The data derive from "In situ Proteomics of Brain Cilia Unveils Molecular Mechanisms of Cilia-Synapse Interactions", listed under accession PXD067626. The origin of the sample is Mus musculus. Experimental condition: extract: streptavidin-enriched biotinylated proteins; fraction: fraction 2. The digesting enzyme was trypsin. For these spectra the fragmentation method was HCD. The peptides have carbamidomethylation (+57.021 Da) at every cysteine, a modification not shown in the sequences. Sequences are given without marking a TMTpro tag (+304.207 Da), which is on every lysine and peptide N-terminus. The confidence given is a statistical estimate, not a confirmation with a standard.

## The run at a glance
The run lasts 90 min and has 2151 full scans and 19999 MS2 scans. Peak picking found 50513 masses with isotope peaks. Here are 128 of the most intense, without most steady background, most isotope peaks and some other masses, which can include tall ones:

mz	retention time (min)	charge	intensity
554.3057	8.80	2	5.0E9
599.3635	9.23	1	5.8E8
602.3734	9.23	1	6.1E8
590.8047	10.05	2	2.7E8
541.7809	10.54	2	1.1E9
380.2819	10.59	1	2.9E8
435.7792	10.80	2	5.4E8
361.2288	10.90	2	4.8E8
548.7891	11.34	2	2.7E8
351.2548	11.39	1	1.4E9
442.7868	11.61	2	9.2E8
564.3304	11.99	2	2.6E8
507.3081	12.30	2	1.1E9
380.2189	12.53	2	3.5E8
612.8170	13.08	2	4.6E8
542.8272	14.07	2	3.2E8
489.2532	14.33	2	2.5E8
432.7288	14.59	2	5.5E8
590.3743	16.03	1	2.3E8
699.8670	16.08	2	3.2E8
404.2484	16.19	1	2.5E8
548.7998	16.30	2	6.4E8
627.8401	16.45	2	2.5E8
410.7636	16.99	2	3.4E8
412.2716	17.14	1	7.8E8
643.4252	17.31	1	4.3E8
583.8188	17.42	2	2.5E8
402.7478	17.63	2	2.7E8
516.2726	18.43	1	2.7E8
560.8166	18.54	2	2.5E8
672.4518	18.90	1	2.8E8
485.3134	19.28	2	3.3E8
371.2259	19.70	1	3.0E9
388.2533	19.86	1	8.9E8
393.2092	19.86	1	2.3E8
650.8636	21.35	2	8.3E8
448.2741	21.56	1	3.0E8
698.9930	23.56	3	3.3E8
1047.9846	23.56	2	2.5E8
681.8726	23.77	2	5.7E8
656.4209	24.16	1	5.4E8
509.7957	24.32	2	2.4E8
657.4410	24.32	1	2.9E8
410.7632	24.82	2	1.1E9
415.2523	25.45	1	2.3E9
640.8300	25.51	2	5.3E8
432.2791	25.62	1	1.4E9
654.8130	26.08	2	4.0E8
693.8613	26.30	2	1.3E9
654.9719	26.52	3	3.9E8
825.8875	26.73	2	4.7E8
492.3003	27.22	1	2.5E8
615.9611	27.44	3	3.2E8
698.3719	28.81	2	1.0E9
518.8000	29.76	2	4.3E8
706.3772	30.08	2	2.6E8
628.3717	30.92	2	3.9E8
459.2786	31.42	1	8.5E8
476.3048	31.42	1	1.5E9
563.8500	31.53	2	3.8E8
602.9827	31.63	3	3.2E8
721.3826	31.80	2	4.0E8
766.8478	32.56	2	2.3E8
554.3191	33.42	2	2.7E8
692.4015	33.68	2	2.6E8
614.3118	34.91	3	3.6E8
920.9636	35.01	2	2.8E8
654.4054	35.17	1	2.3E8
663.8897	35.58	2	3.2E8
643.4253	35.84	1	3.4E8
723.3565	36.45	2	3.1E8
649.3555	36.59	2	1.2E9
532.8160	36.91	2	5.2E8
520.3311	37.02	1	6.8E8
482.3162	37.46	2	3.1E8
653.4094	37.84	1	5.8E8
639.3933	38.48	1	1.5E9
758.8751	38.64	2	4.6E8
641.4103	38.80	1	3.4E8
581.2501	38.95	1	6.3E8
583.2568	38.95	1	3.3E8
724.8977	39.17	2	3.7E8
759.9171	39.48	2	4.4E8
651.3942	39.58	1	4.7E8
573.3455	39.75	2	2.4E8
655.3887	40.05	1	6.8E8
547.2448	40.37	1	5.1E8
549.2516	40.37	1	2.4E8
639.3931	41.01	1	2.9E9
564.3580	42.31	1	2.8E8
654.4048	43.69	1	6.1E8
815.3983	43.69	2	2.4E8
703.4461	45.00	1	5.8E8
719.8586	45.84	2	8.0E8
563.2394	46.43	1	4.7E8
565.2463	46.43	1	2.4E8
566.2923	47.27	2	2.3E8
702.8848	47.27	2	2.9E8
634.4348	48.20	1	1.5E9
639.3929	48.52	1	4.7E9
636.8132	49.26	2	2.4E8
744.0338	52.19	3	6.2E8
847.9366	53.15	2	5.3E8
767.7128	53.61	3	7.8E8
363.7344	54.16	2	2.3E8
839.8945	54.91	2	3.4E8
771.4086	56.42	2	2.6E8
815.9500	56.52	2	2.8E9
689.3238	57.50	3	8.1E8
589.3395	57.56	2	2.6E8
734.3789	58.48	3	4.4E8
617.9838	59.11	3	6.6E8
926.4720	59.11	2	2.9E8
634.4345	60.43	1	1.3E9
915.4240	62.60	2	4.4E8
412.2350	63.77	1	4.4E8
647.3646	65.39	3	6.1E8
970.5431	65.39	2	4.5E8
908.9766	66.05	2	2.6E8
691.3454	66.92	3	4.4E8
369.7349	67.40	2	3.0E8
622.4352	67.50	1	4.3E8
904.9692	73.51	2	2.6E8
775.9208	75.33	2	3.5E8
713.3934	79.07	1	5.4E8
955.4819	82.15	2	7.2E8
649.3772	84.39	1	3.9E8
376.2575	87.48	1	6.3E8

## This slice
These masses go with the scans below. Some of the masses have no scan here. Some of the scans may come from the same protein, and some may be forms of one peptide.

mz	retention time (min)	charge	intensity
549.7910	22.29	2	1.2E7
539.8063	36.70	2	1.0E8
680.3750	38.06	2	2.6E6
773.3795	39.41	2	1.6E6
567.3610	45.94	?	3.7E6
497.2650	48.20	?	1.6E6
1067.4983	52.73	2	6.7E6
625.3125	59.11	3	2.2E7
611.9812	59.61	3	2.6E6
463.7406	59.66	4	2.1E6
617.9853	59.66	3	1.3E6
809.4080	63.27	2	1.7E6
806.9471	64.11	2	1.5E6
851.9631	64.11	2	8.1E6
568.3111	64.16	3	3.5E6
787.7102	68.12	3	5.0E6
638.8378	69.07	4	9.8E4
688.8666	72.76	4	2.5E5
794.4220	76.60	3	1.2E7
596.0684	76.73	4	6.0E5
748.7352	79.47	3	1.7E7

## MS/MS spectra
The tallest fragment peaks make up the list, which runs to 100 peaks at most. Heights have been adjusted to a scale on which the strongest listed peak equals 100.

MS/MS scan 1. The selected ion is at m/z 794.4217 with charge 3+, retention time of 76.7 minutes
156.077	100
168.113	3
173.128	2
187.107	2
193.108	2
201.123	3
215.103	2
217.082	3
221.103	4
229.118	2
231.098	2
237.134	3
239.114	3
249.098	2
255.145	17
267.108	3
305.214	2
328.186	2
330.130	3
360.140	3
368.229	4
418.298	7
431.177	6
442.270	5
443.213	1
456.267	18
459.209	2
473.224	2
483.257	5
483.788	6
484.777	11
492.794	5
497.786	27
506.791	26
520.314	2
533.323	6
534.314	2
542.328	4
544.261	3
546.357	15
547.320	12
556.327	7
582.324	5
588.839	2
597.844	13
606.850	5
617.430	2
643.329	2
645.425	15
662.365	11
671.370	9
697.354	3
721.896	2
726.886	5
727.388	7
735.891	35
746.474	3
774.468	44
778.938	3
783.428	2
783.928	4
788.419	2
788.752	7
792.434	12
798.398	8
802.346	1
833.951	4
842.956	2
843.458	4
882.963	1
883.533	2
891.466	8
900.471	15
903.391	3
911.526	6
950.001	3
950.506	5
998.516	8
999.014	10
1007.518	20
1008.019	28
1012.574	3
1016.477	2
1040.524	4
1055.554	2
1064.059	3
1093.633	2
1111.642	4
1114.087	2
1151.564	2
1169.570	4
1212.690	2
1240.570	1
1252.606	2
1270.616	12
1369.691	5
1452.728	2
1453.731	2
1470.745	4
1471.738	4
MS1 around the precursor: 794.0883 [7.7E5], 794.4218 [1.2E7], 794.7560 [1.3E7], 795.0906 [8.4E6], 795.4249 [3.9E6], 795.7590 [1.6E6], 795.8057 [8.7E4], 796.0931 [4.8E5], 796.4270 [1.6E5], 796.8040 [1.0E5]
Matches:
* LQVEHTVTEEITDVDLVH (high, 99%)
Protein: Pyruvate carboxylase, mitochondrial (Pc, Q05920)
Fragment assignments:
* 156.077 = y1
* 173.128 = int(TV-CO)
* 187.107 = int(DV-CO)
* 201.123 = int(TV)
* 215.103 = int(DV)
* 217.082 = int(TD)
* 221.103 = int(HT-H2O)
* 229.118 = int(VE)
* 231.098 = int(TE)
* 237.134 = y2-H2O
* 239.114 = int(HT)
* 249.098 = int(EH-H2O)
* 255.145 = y2
* 267.108 = int(EH)
* 305.214 = whole tag
* 328.186 = int(VDL)
* 330.130 = int(DVD)
* 360.140 = int(TEE)
* 368.229 = y3
* 418.298 = b1
* 431.177 = int(TDVD)
* 443.213 = int(DVDL)
* 456.267 = b5++
* 459.209 = int(VTEE)
* 473.224 = int(TEEI)
* 483.257 = y4
* 497.786 = b6-H2O++
* 506.791 = b6++
* 546.357 = b2
* 547.320 = b7-H2O++
* 556.327 = b7++
* 582.324 = y5
* 597.844 = b8-H2O++
* 606.850 = b8++
* 617.430 = a3
* 645.425 = b3
* 662.365 = b9-H2O++
* 671.370 = b9++
* 697.354 = y6
* 726.886 = b10-H2O++
* 727.388 = b10-H2O++ M+1
* 735.891 = b10++
* 746.474 = a4
* 774.468 = b4
* 783.428 = b11-H2O++
* 783.928 = b11-NH3++
* 788.419 = precursor-H2O+++
* 788.752 = precursor-NH3+++
* 792.434 = b11++
* 798.398 = y7
* 833.951 = b12-H2O++
* 842.956 = b12++
* 843.458 = b12++ M+1
* 883.533 = a5
* 891.466 = b13-H2O++
* 900.471 = b13++
* 911.526 = b5
* 950.001 = b14++
* 950.506 = b14++ M+1
* 998.516 = b15-H2O++
* 999.014 = b15-NH3++
* 1007.518 = b15++
* 1008.019 = b15++ M+1
* 1012.574 = b6
* 1040.524 = y9
* 1055.554 = b16-NH3++
* 1064.059 = b16++
* 1093.633 = b7-H2O
* 1111.642 = b7
* 1151.564 = y10-H2O
* 1169.570 = y10
* 1212.690 = b8
* 1252.606 = y11-H2O
* 1270.616 = y11
* 1369.691 = y12
* 1452.728 = y13-H2O
* 1453.731 = y13-H2O M+1
* 1470.745 = y13
* 1471.738 = y13 M+1

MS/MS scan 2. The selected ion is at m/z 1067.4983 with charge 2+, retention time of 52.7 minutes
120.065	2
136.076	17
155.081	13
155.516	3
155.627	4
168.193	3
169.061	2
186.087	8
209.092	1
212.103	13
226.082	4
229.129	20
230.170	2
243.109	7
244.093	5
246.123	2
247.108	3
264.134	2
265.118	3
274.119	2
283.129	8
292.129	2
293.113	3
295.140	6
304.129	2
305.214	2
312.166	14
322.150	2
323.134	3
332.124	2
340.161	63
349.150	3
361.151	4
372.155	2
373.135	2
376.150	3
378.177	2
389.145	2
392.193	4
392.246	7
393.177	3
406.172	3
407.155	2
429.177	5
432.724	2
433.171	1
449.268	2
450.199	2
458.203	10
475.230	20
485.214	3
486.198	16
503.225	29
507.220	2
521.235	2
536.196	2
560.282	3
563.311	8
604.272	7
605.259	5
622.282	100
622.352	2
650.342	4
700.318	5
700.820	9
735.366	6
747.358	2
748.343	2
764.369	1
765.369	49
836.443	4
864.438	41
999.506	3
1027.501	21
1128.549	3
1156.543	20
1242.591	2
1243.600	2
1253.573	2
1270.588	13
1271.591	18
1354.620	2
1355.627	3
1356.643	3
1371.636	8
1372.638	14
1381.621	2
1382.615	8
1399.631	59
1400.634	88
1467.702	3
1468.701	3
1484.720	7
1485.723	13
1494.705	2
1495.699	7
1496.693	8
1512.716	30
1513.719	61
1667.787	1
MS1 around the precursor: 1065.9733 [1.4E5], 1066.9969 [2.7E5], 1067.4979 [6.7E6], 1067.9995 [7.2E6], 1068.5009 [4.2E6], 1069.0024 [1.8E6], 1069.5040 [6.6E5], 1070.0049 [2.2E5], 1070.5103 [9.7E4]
Matches:
* SGNSDVYENEIPGGQYT (high, 99%)
Protein: Pyruvate carboxylase, mitochondrial (Pc, Q05920)
Fragment assignments:
* 120.065 = y1
* 136.076 = imm. Y
* 155.081 = int(PG)
* 186.087 = int(GQ)
* 212.103 = int(PGG)
* 226.082 = int(EN-H2O)
* 243.109 = int(GGQ)
* 244.093 = int(EN)
* 264.134 = int(QY-CO)
* 265.118 = y2-H2O
* 283.129 = y2
* 292.129 = int(QY)
* 293.113 = int(YE)
* 305.214 = whole tag
* 340.161 = int(PGGQ)
* 349.150 = int(GQY)
* 373.135 = int(ENE)
* 389.145 = int(YEN-H2O)
* 392.246 = b1
* 393.177 = y3-H2O
* 406.172 = int(GGQY)
* 407.155 = int(YEN)
* 449.268 = b2
* 450.199 = y4-H2O
* 503.225 = int(PGGQY)
* 507.220 = y5-H2O
* 536.196 = int(YENE)
* 563.311 = b3
* 604.272 = y6-H2O
* 605.259 = y6-NH3
* 622.282 = y6
* 622.352 = a4
* 650.342 = b4
* 735.366 = y7
* 747.358 = b5-H2O
* 748.343 = b5-NH3
* 765.369 = b5
* 836.443 = a6
* 864.438 = b6
* 999.506 = a7
* 1027.501 = b7
* 1128.549 = a8
* 1156.543 = b8
* 1242.591 = a9
* 1243.600 = a9 M+1
* 1270.588 = b9
* 1271.591 = b9 M+1
* 1371.636 = a10
* 1381.621 = b10-H2O
* 1399.631 = b10
* 1400.634 = b10 M+1
* 1484.720 = a11
* 1494.705 = b11-H2O
* 1495.699 = b11-NH3
* 1496.693 = b11-NH3 M+1
* 1512.716 = b11

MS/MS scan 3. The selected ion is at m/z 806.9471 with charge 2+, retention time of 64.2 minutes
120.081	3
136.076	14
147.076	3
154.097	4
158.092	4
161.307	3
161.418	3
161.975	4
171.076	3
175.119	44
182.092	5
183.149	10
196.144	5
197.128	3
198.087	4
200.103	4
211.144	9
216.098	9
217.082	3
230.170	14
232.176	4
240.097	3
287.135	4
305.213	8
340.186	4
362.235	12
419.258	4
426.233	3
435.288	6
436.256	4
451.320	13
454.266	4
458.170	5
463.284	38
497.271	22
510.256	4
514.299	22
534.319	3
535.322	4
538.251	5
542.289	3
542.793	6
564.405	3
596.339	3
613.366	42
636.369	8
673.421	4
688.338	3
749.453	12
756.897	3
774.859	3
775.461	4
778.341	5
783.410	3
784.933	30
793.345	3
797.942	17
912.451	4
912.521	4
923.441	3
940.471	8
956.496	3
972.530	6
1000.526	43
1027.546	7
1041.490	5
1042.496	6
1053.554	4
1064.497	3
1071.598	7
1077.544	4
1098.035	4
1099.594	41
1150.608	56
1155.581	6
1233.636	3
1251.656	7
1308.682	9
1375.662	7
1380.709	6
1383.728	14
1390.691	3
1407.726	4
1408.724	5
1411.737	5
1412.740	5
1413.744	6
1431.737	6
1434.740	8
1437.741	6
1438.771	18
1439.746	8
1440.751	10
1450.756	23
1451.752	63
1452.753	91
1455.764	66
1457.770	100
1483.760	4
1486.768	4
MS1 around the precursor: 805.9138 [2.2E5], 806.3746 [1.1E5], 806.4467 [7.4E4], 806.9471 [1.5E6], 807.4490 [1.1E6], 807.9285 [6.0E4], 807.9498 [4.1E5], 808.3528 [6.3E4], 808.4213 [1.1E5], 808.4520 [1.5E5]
Matches:
* GTPLDT[Dehydrated]EVPLER (low, 50%)
* GTPLDTE[Dehydrated]VPLER (very low, 25%)
* GTPLD[Dehydrated]TEVPLER (very low, 15%)
Localization is not certain.
Protein: Pyruvate carboxylase, mitochondrial (Pc, Q05920)
Fragment assignments (top candidate):
* 158.092 = y1-NH3
* 175.119 = y1
* 287.135 = y2-NH3
* 305.213 = whole tag
* 340.186 = int(PLE)
* 362.235 = b1
* 435.288 = a2
* 463.284 = b2
* 497.271 = y4-NH3
* 514.299 = y4
* 538.251 = int(PLDT[Dehydrated]E)
* 596.339 = y5-NH3
* 613.366 = y5
* 673.421 = b4
* 797.942 = precursor-H2O++
* 923.441 = y8-NH3
* 940.471 = y8
* 972.530 = a7
* 1000.526 = b7
* 1053.554 = y9
* 1071.598 = a8
* 1099.594 = b8
* 1150.608 = y10
* 1233.636 = y11-H2O
* 1251.656 = y11
* 1438.771 = b11

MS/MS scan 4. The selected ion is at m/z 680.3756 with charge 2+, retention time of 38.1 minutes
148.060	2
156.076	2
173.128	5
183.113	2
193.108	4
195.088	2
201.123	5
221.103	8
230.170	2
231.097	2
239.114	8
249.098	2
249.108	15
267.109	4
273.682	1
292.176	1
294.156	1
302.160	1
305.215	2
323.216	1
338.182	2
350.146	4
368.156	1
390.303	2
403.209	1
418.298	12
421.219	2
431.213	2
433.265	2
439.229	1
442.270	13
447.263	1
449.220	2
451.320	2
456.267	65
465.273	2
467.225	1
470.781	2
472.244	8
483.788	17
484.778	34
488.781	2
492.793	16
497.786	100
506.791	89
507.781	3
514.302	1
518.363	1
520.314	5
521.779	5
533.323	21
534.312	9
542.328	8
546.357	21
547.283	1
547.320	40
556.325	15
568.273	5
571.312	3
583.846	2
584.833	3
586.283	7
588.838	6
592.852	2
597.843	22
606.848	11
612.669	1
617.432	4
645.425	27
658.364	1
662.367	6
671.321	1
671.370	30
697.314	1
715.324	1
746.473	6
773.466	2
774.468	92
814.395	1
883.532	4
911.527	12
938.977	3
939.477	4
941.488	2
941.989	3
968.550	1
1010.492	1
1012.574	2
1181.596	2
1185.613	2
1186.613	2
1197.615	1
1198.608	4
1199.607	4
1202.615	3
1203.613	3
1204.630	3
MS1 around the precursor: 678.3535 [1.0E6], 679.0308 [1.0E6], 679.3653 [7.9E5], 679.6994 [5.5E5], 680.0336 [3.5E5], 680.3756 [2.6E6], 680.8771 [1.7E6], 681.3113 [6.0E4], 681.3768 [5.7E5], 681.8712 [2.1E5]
Relative to scan 1, the neutral mass is about 1021.51 Da lighter. Shared peaks include scan 1's b3, b4, b5, b5++, b6, b6++, b7++ and b8++. Moved by the same mass: scan 1's y10 to 148.060 (y1 here), y11 to 249.108 (y2 here).
Matches:
* LQVEHTVTE (high, 99%)
Protein: Pyruvate carboxylase, mitochondrial (Pc, Q05920)
Fragment assignments:
* 148.060 = y1
* 173.128 = int(TV-CO)
* 183.113 = int(TV-H2O)
* 201.123 = int(TV)
* 221.103 = int(HT-H2O)
* 231.097 = y2-H2O
* 239.114 = int(HT)
* 249.098 = int(EH-H2O)
* 249.108 = y2
* 267.109 = int(EH)
* 305.215 = whole tag
* 338.182 = int(HTV)
* 350.146 = int(EHT-H2O)
* 368.156 = int(EHT)
* 390.303 = a1
* 418.298 = b1
* 431.213 = y4-H2O
* 439.229 = int(HTVT)
* 447.263 = b5-H2O++
* 449.220 = y4
* 456.267 = b5++
* 467.225 = int(VEHT)
* 497.786 = b6-H2O++
* 506.791 = b6++
* 518.363 = a2
* 546.357 = b2
* 547.320 = b7-H2O++
* 556.325 = b7++
* 568.273 = y5-H2O
* 586.283 = y5
* 597.843 = b8-H2O++
* 606.848 = b8++
* 617.432 = a3
* 645.425 = b3
* 671.370 = precursor-H2O++
* 697.314 = y6-H2O
* 715.324 = y6
* 746.473 = a4
* 774.468 = b4
* 814.395 = y7
* 883.532 = a5
* 911.527 = b5
* 1012.574 = b6

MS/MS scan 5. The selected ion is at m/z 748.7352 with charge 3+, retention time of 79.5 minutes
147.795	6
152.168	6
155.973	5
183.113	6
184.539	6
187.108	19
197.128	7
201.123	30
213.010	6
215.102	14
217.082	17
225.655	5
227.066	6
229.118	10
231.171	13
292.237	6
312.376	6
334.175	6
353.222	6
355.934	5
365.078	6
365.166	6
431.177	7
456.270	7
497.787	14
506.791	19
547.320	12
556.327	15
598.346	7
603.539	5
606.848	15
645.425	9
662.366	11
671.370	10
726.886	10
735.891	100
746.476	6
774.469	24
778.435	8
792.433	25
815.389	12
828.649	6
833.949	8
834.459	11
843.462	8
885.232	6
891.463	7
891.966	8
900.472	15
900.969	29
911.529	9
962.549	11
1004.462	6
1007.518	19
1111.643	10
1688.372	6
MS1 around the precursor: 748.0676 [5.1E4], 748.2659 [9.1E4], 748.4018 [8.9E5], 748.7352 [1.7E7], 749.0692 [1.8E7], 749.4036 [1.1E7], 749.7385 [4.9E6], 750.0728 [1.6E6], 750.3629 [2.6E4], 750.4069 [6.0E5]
Relative to scan 1, the neutral mass is about 137.06 Da lighter. Shared peaks include scan 1's b7, b7++, b8++, b9++, b10++, b11++, b13++ and b15++. Shifted by that mass: scan 1's y3 to 231.171 (y2 here).
Matches:
* LQVEHTVTEEITDVDLV (high, 99%)
Protein: Pyruvate carboxylase, mitochondrial (Pc, Q05920)
Fragment assignments:
* 183.113 = int(TV-H2O)
* 187.108 = int(DV-CO)
* 201.123 = int(TV)
* 215.102 = int(DV)
* 217.082 = int(TD)
* 229.118 = int(VE)
* 231.171 = y2
* 431.177 = int(TDVD)
* 456.270 = b5++
* 497.787 = b6-H2O++
* 506.791 = b6++
* 547.320 = b7-H2O++
* 556.327 = b7++
* 606.848 = b8++
* 645.425 = b3
* 662.366 = b9-H2O++
* 671.370 = b9++
* 726.886 = b10-H2O++
* 735.891 = b10++
* 746.476 = a4
* 774.469 = b4
* 792.433 = b11++
* 833.949 = b12-H2O++
* 891.463 = b13-H2O++
* 891.966 = b13-H2O++ M+1
* 900.472 = b13++
* 900.969 = b13++ M+1
* 911.529 = b5
* 1007.518 = b15++
* 1111.643 = b7

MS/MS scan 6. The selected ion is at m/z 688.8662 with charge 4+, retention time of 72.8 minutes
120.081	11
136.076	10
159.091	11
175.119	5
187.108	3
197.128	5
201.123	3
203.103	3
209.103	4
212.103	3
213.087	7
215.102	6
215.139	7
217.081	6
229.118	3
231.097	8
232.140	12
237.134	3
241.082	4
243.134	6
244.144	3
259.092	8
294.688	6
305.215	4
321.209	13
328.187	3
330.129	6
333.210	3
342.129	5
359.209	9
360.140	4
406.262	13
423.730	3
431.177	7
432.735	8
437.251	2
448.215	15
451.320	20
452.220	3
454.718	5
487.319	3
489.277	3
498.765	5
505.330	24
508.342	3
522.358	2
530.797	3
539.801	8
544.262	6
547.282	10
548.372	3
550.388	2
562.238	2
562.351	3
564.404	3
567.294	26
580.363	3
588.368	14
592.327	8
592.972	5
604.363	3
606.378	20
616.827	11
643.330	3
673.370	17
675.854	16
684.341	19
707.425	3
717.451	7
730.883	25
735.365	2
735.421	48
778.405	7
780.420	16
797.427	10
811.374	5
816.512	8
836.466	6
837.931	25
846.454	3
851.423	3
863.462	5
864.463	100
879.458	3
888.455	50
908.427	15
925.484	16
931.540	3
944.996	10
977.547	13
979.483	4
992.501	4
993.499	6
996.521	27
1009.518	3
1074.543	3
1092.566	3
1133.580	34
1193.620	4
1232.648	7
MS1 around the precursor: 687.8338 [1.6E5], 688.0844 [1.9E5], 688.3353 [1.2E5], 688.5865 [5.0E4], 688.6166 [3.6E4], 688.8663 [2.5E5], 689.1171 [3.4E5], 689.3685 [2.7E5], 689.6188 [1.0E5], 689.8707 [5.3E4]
Matches:
* TVTEEITDVDLVHAQIHVSEGR (high, 99%)
Protein: Pyruvate carboxylase, mitochondrial (Pc, Q05920)
Fragment assignments:
* 175.119 = y1
* 187.108 = int(VS)
* 197.128 = int(IT-H2O)
* 201.123 = int(VT)
* 203.103 = int(TE-CO)
* 209.103 = int(HA)
* 213.087 = int(TE-H2O)
* 215.102 = int(DV)
* 215.139 = int(IT)
* 217.081 = int(TD)
* 229.118 = int(DL)
* 231.097 = int(TE)
* 232.140 = y2
* 237.134 = int(VH)
* 241.082 = int(EE-H2O)
* 243.134 = int(EI)
* 259.092 = int(EE)
* 305.215 = whole tag
* 328.187 = int(VDL)
* 330.129 = int(DVD)
* 342.129 = int(TEE-H2O)
* 360.140 = int(TEE)
* 406.262 = b1
* 431.177 = int(TDVD)
* 437.251 = int(IHVS)
* 448.215 = y4
* 487.319 = b2-H2O
* 498.765 = y9++
* 505.330 = b2
* 547.282 = y5
* 567.294 = y10++
* 588.368 = b3-H2O
* 606.378 = b3
* 616.827 = y11++
* 673.370 = y12++
* 684.341 = y6
* 707.425 = a4
* 730.883 = y13++
* 735.421 = b4
* 780.420 = y14++
* 797.427 = y7
* 836.466 = a5
* 837.931 = y15++
* 846.454 = b5-H2O
* 864.463 = b5
* 888.455 = y16++
* 925.484 = y8
* 944.996 = y17++
* 977.547 = b6
* 996.521 = y9
* 1009.518 = y18++
* 1133.580 = y10
* 1193.620 = b8
* 1232.648 = y11

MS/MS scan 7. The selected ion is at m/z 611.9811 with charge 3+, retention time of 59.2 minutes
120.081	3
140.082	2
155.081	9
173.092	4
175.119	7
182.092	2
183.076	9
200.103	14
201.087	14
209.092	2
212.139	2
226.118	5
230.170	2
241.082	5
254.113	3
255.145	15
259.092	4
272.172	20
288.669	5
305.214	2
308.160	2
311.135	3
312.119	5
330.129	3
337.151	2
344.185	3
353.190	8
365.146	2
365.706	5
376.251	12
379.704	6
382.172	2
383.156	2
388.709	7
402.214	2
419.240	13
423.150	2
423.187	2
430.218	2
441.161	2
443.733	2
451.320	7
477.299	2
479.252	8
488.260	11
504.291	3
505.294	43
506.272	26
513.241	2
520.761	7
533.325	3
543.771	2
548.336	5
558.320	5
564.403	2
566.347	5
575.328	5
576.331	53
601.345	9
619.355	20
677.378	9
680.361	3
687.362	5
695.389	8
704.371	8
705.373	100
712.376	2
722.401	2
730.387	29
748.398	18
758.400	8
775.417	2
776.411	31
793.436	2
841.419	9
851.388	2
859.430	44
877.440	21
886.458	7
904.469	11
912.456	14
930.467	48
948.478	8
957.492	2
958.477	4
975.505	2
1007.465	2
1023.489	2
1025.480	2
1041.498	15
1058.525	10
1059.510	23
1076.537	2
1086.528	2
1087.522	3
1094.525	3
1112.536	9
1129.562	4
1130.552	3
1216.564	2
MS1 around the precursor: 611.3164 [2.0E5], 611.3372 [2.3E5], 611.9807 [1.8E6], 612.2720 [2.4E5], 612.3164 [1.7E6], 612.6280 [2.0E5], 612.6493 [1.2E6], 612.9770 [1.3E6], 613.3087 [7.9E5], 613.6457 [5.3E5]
Matches:
* AEAEAQAE[Dehydrated]ELSFPR (medium, 75%)
* AEAEAQAEE[Dehydrated]LSFPR (very low, 15%)
Localization is not certain.
Protein: Pyruvate carboxylase, mitochondrial (Pc, Q05920)
Fragment assignments (top candidate):
* 120.081 = imm. F
* 155.081 = int(AE[Dehydrated]-CO)
* 173.092 = int(EA-CO)
* 175.119 = y1
* 183.076 = int(AE[Dehydrated])
* 200.103 = int(AQ)
* 201.087 = int(EA)
* 241.082 = int(E[Dehydrated]E)
* 255.145 = y2-NH3
* 272.172 = y2
* 305.214 = whole tag
* 311.135 = int(QAE[Dehydrated])
* 312.119 = int(AE[Dehydrated]E)
* 330.129 = int(EAE)
* 376.251 = b1
* 382.172 = int(AQAE[Dehydrated])
* 402.214 = y3-NH3
* 419.240 = y3
* 430.218 = y7++
* 477.299 = a2
* 488.260 = y4-H2O
* 505.294 = b2
* 506.272 = y4
* 520.761 = y9-H2O++
* 548.336 = a3
* 558.320 = b3-H2O
* 576.331 = b3
* 601.345 = y5-H2O
* 619.355 = y5
* 677.378 = a4
* 687.362 = b4-H2O
* 705.373 = b4
* 730.387 = y6-H2O
* 748.398 = y6
* 758.400 = b5-H2O
* 776.411 = b5
* 841.419 = y7-H2O
* 859.430 = y7
* 886.458 = b6-H2O
* 904.469 = b6
* 912.456 = y8-H2O
* 930.467 = y8
* 957.492 = b7-H2O
* 958.477 = b7-NH3
* 975.505 = b7
* 1041.498 = y9-NH3
* 1058.525 = y9
* 1086.528 = b8
* 1112.536 = y10-NH3
* 1129.562 = y10

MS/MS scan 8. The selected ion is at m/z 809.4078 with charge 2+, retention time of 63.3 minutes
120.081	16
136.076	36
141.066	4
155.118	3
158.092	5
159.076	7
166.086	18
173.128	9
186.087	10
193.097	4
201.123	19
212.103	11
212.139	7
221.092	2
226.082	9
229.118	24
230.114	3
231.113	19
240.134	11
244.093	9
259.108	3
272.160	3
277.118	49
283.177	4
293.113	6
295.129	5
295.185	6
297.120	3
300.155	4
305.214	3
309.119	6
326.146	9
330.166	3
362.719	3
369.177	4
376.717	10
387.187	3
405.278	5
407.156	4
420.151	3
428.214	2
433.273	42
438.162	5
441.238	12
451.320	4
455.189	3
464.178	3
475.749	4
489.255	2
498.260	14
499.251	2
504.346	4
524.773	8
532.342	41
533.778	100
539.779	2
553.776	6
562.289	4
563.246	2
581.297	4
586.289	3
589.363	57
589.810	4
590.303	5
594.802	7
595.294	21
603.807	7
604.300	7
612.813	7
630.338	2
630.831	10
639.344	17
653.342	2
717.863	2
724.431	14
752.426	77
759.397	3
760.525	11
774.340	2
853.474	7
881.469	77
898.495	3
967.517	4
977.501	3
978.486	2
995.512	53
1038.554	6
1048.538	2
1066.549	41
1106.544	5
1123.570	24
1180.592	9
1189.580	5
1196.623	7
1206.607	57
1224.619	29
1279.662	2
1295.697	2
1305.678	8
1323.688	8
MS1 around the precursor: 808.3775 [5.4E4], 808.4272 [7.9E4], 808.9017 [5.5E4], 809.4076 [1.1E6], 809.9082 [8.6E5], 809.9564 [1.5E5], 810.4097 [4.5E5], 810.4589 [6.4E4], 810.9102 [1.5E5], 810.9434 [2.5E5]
Matches:
* QVGYENAGTVEF (high, 99%)
Protein: Pyruvate carboxylase, mitochondrial (Pc, Q05920)
Fragment assignments:
* 120.081 = imm. F
* 136.076 = imm. Y
* 141.066 = int(GT-H2O)
* 158.092 = int(NA-CO)
* 159.076 = int(GT)
* 166.086 = y1
* 173.128 = int(TV-CO)
* 186.087 = int(NA)
* 193.097 = int(GY-CO)
* 201.123 = int(TV)
* 212.103 = int(AGT-H2O)
* 221.092 = int(GY)
* 226.082 = int(EN-H2O)
* 229.118 = int(VE)
* 230.114 = int(AGT)
* 244.093 = int(EN)
* 277.118 = y2-H2O
* 293.113 = int(YE)
* 295.129 = y2
* 305.214 = whole tag
* 330.166 = int(TVE)
* 387.187 = int(GTVE)
* 405.278 = a1
* 407.156 = int(YEN)
* 433.273 = b1
* 464.178 = int(GYEN)
* 504.346 = a2
* 532.342 = b2
* 589.363 = b3
* 724.431 = a4
* 752.426 = b4
* 853.474 = a5
* 881.469 = b5
* 967.517 = a6
* 977.501 = b6-H2O
* 978.486 = b6-NH3
* 995.512 = b6
* 1038.554 = a7
* 1048.538 = b7-H2O
* 1066.549 = b7
* 1106.544 = b8-NH3
* 1123.570 = b8
* 1196.623 = a9
* 1206.607 = b9-H2O
* 1224.619 = b9
* 1295.697 = a10
* 1305.678 = b10-H2O
* 1323.688 = b10

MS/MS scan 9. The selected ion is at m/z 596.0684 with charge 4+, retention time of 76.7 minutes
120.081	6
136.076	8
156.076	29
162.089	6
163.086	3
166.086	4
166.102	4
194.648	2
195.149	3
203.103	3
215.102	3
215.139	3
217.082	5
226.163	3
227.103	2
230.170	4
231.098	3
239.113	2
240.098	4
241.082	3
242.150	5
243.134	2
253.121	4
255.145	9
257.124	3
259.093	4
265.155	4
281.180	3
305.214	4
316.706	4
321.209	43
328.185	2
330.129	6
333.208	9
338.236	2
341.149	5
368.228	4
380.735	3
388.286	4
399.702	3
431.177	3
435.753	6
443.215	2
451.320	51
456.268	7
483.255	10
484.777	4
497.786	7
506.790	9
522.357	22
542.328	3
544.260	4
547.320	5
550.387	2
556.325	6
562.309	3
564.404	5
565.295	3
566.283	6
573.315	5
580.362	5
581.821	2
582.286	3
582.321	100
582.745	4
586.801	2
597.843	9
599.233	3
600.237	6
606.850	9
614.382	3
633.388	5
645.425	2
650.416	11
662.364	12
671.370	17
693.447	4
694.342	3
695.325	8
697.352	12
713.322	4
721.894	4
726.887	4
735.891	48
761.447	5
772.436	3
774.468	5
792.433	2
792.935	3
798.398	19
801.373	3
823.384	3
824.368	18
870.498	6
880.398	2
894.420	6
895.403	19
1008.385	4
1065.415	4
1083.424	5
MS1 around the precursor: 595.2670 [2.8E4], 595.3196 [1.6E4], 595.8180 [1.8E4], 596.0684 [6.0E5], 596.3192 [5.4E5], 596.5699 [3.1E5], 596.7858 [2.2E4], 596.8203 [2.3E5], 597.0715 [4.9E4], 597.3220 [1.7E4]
The same neutral mass as scan 1, in a different charge state and at about the same time. Recurring here: scan 1's b11++, y1, y2, y3, y4, y5, y6 and y7.
Matches:
* LQVEHTVTEEITDVDLVH (high, 99%)
Protein: Pyruvate carboxylase, mitochondrial (Pc, Q05920)
Fragment assignments:
* 156.076 = y1
* 203.103 = int(TE-CO)
* 215.102 = int(DV)
* 215.139 = int(IT)
* 217.082 = int(TD)
* 231.098 = int(TE)
* 239.113 = int(HT)
* 241.082 = int(EE-H2O)
* 243.134 = int(EI)
* 255.145 = y2
* 259.093 = int(EE)
* 305.214 = whole tag
* 328.185 = int(VDL)
* 330.129 = int(DVD)
* 368.228 = y3
* 399.702 = y7++
* 431.177 = int(TDVD)
* 443.215 = int(DVDL)
* 456.268 = b5++
* 483.255 = y4
* 497.786 = b6-H2O++
* 506.790 = b6++
* 547.320 = b7-H2O++
* 556.325 = b7++
* 582.321 = y5
* 597.843 = b8-H2O++
* 606.850 = b8++
* 645.425 = b3
* 662.364 = b9-H2O++
* 671.370 = b9++
* 697.352 = y6
* 726.887 = b10-H2O++
* 735.891 = b10++
* 774.468 = b4
* 792.433 = b11++
* 792.935 = b11++ M+1
* 798.398 = y7

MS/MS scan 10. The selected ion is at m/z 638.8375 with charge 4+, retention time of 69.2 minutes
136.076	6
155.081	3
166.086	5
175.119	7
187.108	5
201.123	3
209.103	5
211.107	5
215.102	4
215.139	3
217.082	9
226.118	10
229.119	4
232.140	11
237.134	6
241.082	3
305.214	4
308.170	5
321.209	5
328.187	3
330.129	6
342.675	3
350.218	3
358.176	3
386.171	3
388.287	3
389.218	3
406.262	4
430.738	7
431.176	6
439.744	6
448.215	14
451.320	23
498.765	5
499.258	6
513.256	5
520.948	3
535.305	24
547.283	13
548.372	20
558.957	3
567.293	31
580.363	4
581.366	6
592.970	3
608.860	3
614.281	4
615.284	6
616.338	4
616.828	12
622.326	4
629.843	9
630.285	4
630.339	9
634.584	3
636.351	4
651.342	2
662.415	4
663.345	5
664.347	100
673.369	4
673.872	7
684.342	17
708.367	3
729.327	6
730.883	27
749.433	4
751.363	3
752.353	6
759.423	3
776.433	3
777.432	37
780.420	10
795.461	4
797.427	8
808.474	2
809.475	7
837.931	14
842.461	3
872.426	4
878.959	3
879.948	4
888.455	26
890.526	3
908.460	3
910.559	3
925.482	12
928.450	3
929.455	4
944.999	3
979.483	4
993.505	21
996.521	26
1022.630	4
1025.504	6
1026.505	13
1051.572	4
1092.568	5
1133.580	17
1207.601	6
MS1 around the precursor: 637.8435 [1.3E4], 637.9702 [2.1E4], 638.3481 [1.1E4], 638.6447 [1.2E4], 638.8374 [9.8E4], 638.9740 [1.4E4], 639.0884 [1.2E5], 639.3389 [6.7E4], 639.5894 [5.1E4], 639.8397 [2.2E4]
Relative to scan 6, this peptide measures about 200.11 Da lighter. Shared peaks include that scan's y10++, y11++, y12++, y13++, y14++, y15++, y16++ and y17++. Shifted by that mass: scan 6's b4 to 535.305 (b2 here), b5 to 664.347 (b3 here), b6 to 777.432 (b4 here), b8 to 993.505 (b6 here).
Matches:
* TEEITDVDLVHAQIHVSEGR (high, 99%)
Protein: Pyruvate carboxylase, mitochondrial (Pc, Q05920)
Fragment assignments:
* 175.119 = y1
* 187.108 = int(VS)
* 201.123 = int(DL-CO)
* 209.103 = int(HA)
* 215.102 = int(DV)
* 215.139 = int(IT)
* 217.082 = int(TD)
* 229.119 = int(DL)
* 232.140 = y2
* 237.134 = int(VH)
* 305.214 = whole tag
* 308.170 = int(VHA)
* 328.187 = int(VDL)
* 330.129 = int(DVD)
* 342.675 = y6++
* 350.218 = int(LVH)
* 406.262 = b1
* 431.176 = int(TDVD)
* 448.215 = y4
* 498.765 = y9++
* 535.305 = b2
* 547.283 = y5
* 558.957 = y15+++
* 567.293 = y10++
* 616.828 = y11++
* 630.339 = y17+++
* 634.584 = precursor-NH3++++
* 636.351 = a3
* 664.347 = b3
* 673.369 = y12++
* 684.342 = y6
* 730.883 = y13++
* 749.433 = a4
* 759.423 = b4-H2O
* 777.432 = b4
* 780.420 = y14++
* 797.427 = y7
* 837.931 = y15++
* 879.948 = y16-NH3++
* 888.455 = y16++
* 908.460 = y8-NH3
* 925.482 = y8
* 944.999 = y17++
* 993.505 = b6
* 996.521 = y9
* 1092.568 = b7
* 1133.580 = y10
* 1207.601 = b8

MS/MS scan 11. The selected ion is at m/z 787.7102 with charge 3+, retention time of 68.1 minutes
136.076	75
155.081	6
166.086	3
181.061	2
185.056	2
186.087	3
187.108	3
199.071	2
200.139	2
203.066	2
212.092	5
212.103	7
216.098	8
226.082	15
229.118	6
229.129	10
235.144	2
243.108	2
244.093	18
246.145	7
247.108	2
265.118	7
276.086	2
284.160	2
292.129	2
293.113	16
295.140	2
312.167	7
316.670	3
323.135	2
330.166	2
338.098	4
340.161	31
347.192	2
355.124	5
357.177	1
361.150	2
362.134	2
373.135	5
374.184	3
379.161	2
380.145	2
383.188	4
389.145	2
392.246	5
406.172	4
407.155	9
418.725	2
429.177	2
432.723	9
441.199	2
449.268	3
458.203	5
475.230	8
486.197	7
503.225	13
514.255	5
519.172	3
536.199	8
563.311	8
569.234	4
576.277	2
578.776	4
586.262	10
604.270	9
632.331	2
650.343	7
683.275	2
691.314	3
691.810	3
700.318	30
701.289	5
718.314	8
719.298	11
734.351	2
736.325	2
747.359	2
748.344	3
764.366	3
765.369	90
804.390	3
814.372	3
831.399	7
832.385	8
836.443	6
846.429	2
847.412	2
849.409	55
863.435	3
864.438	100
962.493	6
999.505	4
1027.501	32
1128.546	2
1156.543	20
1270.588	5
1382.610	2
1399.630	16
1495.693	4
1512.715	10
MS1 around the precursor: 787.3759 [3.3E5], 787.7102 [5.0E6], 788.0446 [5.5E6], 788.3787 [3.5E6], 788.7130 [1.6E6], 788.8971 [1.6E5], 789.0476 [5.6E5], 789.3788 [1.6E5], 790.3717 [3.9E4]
Against scan 2, this peptide measures about 227.13 Da heavier. Recurring here: scan 2's b4, b5, b6, b7, b8, b9, b10 and b11. Moved by the same mass: scan 2's y1 to 347.192 (y3 here), y6 to 849.409 (y8 here), y7 to 962.493 (y9 here).
Matches:
* SGNSDVYENEIPGGQYTNL (high, 99%)
Protein: Pyruvate carboxylase, mitochondrial (Pc, Q05920)
Fragment assignments:
* 136.076 = imm. Y
* 155.081 = int(PG)
* 185.056 = int(SD-H2O)
* 186.087 = int(GQ)
* 203.066 = int(SD)
* 212.103 = int(PGG)
* 216.098 = int(TN)
* 226.082 = int(EN-H2O)
* 229.118 = y2-NH3
* 243.108 = int(GGQ)
* 244.093 = int(EN)
* 246.145 = y2
* 247.108 = int(YT-H2O)
* 265.118 = int(YT)
* 292.129 = int(QY)
* 293.113 = int(YE)
* 330.166 = y3-NH3
* 340.161 = int(PGGQ)
* 347.192 = y3
* 355.124 = int(ENE-H2O)
* 357.177 = int(NEI)
* 361.150 = int(YTN-H2O)
* 373.135 = int(ENE)
* 379.161 = int(YTN)
* 389.145 = int(YEN-H2O)
* 392.246 = b1
* 406.172 = int(GGQY)
* 407.155 = int(YEN)
* 449.268 = b2
* 503.225 = int(PGGQY)
* 536.199 = int(YENE)
* 563.311 = b3
* 604.270 = int(PGGQYT)
* 632.331 = b4-H2O
* 650.343 = b4
* 734.351 = y7-H2O
* 747.359 = b5-H2O
* 748.344 = b5-NH3
* 765.369 = b5
* 831.399 = y8-H2O
* 832.385 = y8-NH3
* 836.443 = a6
* 846.429 = b6-H2O
* 847.412 = b6-NH3
* 849.409 = y8
* 864.438 = b6
* 962.493 = y9
* 999.505 = a7
* 1027.501 = b7
* 1128.546 = a8
* 1156.543 = b8
* 1270.588 = b9
* 1382.610 = b10-NH3
* 1399.630 = b10
* 1495.693 = b11-NH3
* 1512.715 = b11

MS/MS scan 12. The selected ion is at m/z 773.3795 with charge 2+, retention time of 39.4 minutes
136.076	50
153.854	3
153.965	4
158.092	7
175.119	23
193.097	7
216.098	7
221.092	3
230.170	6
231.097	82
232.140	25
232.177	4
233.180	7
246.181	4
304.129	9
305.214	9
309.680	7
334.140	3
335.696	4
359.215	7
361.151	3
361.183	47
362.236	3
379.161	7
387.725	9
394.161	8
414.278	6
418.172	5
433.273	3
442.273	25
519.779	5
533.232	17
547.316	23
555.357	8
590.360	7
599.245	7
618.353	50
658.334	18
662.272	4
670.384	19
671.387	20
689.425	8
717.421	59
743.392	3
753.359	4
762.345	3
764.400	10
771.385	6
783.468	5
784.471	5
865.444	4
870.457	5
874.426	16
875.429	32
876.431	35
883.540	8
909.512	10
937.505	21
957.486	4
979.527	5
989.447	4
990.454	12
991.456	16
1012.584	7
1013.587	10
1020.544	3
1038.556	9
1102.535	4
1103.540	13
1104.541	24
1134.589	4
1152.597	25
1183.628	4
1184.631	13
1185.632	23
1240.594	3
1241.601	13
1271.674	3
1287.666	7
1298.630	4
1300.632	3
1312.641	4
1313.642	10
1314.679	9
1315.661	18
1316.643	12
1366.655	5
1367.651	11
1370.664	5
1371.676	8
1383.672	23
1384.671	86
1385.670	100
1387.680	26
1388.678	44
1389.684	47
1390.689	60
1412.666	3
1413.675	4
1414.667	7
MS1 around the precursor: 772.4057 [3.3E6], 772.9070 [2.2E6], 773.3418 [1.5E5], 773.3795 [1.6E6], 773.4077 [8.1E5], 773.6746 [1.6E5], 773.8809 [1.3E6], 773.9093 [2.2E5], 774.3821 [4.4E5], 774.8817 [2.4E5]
Matches:
* GANAVGYTNYPD (high, 99%)
Protein: Pyruvate carboxylase, mitochondrial (Pc, Q05920)
Fragment assignments:
* 136.076 = imm. Y
* 231.097 = y2
* 305.214 = whole tag
* 361.151 = int(YTN-H2O)
* 362.236 = b1
* 379.161 = int(YTN)
* 394.161 = y3
* 433.273 = b2
* 547.316 = b3
* 590.360 = a4
* 618.353 = b4
* 689.425 = a5
* 717.421 = b5
* 909.512 = a7
* 937.505 = b7
* 1020.544 = b8-H2O
* 1038.556 = b8
* 1134.589 = b9-H2O
* 1152.597 = b9
* 1287.666 = a10
* 1298.630 = b10-NH3
* 1315.661 = b10

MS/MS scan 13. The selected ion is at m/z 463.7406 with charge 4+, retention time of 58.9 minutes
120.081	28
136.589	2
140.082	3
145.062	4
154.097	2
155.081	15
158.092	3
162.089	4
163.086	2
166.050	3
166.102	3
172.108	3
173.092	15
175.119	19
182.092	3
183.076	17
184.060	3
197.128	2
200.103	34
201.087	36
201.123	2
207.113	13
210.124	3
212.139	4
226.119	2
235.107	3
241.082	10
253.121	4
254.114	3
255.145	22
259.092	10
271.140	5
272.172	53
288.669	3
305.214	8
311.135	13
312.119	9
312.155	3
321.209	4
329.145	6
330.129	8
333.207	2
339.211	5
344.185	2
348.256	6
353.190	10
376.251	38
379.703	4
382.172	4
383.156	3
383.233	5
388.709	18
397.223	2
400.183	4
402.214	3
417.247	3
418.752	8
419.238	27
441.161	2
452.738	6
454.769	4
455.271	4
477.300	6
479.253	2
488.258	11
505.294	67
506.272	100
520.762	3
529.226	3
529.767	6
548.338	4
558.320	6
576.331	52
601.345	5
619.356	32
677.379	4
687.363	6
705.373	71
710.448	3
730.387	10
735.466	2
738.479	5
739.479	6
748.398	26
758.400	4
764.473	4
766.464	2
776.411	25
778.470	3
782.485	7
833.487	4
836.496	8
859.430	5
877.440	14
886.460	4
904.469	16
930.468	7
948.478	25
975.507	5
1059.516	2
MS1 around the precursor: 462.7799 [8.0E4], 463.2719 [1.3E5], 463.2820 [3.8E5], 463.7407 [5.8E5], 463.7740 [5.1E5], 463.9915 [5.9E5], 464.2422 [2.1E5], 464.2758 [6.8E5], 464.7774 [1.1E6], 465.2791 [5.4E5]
Matches:
* AEAEAQAEELSFPR (high, 99%)
Protein: Pyruvate carboxylase, mitochondrial (Pc, Q05920)
Fragment assignments:
* 120.081 = imm. F
* 136.589 = y2++
* 158.092 = y1-NH3
* 172.108 = int(AQ-CO)
* 173.092 = int(EA-CO)
* 175.119 = y1
* 183.076 = int(EA-H2O)
* 200.103 = int(AQ)
* 201.087 = int(EA)
* 201.123 = int(LS)
* 207.113 = int(SF-CO)
* 210.124 = y3++
* 235.107 = int(SF)
* 241.082 = int(EE-H2O)
* 255.145 = y2-NH3
* 259.092 = int(EE)
* 271.140 = int(AQA)
* 272.172 = y2
* 305.214 = whole tag
* 311.135 = int(EAQ-H2O)
* 312.119 = int(EAE-H2O)
* 329.145 = int(EAQ)
* 330.129 = int(EAE)
* 348.256 = a1
* 376.251 = b1
* 400.183 = int(AEAQ)
* 402.214 = y3-NH3
* 419.238 = y3
* 477.300 = a2
* 488.258 = y4-H2O
* 505.294 = b2
* 506.272 = y4
* 529.767 = y9-H2O++
* 548.338 = a3
* 558.320 = b3-H2O
* 576.331 = b3
* 601.345 = y5-H2O
* 619.356 = y5
* 677.379 = a4
* 687.363 = b4-H2O
* 705.373 = b4
* 730.387 = y6-H2O
* 748.398 = y6
* 758.400 = b5-H2O
* 776.411 = b5
* 859.430 = y7-H2O
* 877.440 = y7
* 886.460 = b6-H2O
* 904.469 = b6
* 930.468 = y8-H2O
* 948.478 = y8
* 975.507 = b7
* 1059.516 = y9-NH3

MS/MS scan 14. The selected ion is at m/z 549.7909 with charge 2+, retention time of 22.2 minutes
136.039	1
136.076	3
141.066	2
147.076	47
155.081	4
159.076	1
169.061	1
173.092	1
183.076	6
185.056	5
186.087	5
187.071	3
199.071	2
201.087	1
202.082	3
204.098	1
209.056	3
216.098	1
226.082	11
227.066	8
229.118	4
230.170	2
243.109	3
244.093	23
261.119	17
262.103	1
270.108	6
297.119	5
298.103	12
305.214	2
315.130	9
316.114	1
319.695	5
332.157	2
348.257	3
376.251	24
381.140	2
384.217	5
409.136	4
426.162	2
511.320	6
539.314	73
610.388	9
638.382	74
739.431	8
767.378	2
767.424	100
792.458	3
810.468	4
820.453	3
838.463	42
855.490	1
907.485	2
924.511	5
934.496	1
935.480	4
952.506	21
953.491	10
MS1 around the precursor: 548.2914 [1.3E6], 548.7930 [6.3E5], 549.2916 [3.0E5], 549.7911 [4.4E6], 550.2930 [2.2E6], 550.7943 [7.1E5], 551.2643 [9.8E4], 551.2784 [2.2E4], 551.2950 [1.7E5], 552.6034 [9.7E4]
Matches:
* AYVEANQ (high, 99%)
Protein: Pyruvate carboxylase, mitochondrial (Pc, Q05920)
Fragment assignments:
* 136.076 = imm. Y
* 147.076 = y1
* 173.092 = int(EA-CO)
* 183.076 = int(EA-H2O)
* 186.087 = int(AN)
* 201.087 = int(EA)
* 229.118 = int(VE)
* 243.109 = y2-H2O
* 244.093 = y2-NH3
* 261.119 = y2
* 305.214 = whole tag
* 315.130 = y3-NH3
* 332.157 = y3
* 348.257 = a1
* 376.251 = b1
* 511.320 = a2
* 539.314 = b2
* 610.388 = a3
* 638.382 = b3
* 739.431 = a4
* 767.424 = b4
* 810.468 = a5
* 820.453 = b5-H2O
* 838.463 = b5
* 924.511 = a6
* 934.496 = b6-H2O
* 935.480 = b6-NH3
* 952.506 = b6

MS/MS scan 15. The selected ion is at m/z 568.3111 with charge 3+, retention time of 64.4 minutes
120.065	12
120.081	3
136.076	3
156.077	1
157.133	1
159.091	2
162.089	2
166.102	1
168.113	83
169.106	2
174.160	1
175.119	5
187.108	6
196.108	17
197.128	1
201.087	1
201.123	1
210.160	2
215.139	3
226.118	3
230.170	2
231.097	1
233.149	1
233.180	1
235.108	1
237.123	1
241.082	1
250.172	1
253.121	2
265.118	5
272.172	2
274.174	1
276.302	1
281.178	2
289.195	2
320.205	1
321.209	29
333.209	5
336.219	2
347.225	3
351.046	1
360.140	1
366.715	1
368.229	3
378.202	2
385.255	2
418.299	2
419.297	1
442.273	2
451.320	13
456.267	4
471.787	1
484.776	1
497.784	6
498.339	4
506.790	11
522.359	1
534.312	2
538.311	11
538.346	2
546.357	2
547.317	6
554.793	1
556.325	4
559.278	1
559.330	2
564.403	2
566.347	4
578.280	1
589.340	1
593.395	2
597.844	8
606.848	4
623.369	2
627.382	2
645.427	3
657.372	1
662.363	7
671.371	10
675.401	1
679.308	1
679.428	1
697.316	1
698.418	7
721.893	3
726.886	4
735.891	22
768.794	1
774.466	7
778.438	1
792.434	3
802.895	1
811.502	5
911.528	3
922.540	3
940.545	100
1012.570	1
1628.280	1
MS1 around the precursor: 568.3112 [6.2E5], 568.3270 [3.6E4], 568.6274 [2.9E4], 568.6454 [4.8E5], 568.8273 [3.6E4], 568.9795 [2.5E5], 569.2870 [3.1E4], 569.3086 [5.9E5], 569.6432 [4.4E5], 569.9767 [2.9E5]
Compared with scan 4, the neutral mass is about 343.17 Da heavier. Shared peaks include scan 4's b3, b4, b5, b5++, b6, b6++, b7++ and b8++.
Matches:
* LQVEHTVTEEIT (high, 99%)
Protein: Pyruvate carboxylase, mitochondrial (Pc, Q05920)
Fragment assignments:
* 120.065 = y1
* 215.139 = y2-H2O
* 233.149 = y2
* 360.140 = int(TEE)
* 418.299 = b1
* 456.267 = b5++
* 497.784 = b6-H2O++
* 506.790 = b6++
* 546.357 = b2
* 547.317 = b7-H2O++
* 556.325 = b7++
* 597.844 = b8-H2O++
* 606.848 = b8++
* 645.427 = b3
* 662.363 = b9-H2O++
* 671.371 = b9++
* 726.886 = b10-H2O++
* 735.891 = b10++
* 774.466 = b4
* 792.434 = b11++
* 911.528 = b5
* 1012.570 = b6

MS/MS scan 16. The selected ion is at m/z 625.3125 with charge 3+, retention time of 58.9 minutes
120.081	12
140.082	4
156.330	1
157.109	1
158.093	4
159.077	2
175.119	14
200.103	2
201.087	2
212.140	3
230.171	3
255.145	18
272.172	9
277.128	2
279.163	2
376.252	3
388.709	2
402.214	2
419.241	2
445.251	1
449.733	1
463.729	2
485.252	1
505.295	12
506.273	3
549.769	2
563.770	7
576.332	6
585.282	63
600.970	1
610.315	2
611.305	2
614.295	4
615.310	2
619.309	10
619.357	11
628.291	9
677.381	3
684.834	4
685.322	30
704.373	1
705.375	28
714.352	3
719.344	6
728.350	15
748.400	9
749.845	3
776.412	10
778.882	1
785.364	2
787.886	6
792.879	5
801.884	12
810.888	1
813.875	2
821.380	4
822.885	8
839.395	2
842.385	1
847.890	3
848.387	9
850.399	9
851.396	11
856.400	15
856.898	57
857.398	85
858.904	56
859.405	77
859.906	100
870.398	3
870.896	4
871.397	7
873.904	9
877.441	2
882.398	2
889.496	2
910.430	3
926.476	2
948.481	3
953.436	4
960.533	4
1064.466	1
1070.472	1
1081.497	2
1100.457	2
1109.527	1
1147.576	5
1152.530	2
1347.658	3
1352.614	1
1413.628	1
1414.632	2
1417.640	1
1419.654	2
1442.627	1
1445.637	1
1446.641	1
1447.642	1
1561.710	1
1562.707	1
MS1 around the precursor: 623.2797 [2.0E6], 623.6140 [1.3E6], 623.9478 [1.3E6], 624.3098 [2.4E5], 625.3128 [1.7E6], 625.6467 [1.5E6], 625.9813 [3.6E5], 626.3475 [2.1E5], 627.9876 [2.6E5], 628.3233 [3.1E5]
Matches: unknown

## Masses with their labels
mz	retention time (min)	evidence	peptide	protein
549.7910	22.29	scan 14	AYVEANQ	Pc
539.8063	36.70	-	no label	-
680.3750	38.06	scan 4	LQVEHTVTE	Pc
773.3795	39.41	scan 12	GANAVGYTNYPD	Pc
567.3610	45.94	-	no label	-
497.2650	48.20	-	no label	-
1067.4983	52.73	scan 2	SGNSDVYENEIPGGQYT	Pc
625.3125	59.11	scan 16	no label	-
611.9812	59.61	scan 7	AEAEAQAE[Dehydrated]ELSFPR (site uncertain)	Pc
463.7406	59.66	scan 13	AEAEAQAEELSFPR	Pc
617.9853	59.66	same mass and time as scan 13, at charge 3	AEAEAQAEELSFPR	Pc
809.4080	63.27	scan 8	QVGYENAGTVEF	Pc
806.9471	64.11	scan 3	GTPLDT[Dehydrated]EVPLER (site uncertain)	Pc
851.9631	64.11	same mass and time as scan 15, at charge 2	LQVEHTVTEEIT	Pc
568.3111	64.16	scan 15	LQVEHTVTEEIT	Pc
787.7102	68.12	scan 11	SGNSDVYENEIPGGQYTNL	Pc
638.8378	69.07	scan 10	TEEITDVDLVHAQIHVSEGR	Pc
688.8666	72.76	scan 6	TVTEEITDVDLVHAQIHVSEGR	Pc
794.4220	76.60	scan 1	LQVEHTVTEEITDVDLVH	Pc
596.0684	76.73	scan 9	LQVEHTVTEEITDVDLVH	Pc
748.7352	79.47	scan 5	LQVEHTVTEEITDVDLV	Pc

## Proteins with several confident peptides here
- Scans 1, 2, 3, 4, 5, 6, 7, 8, 9, 10, 11, 12, 13, 14 and 15: 13 peptides of Pyruvate carboxylase, mitochondrial (Pc, Q05920). These scans cover residues 301-312, 329-355, 645-656, 819-830, 856-874, 893-899 and 929-942 of its 1178 residues.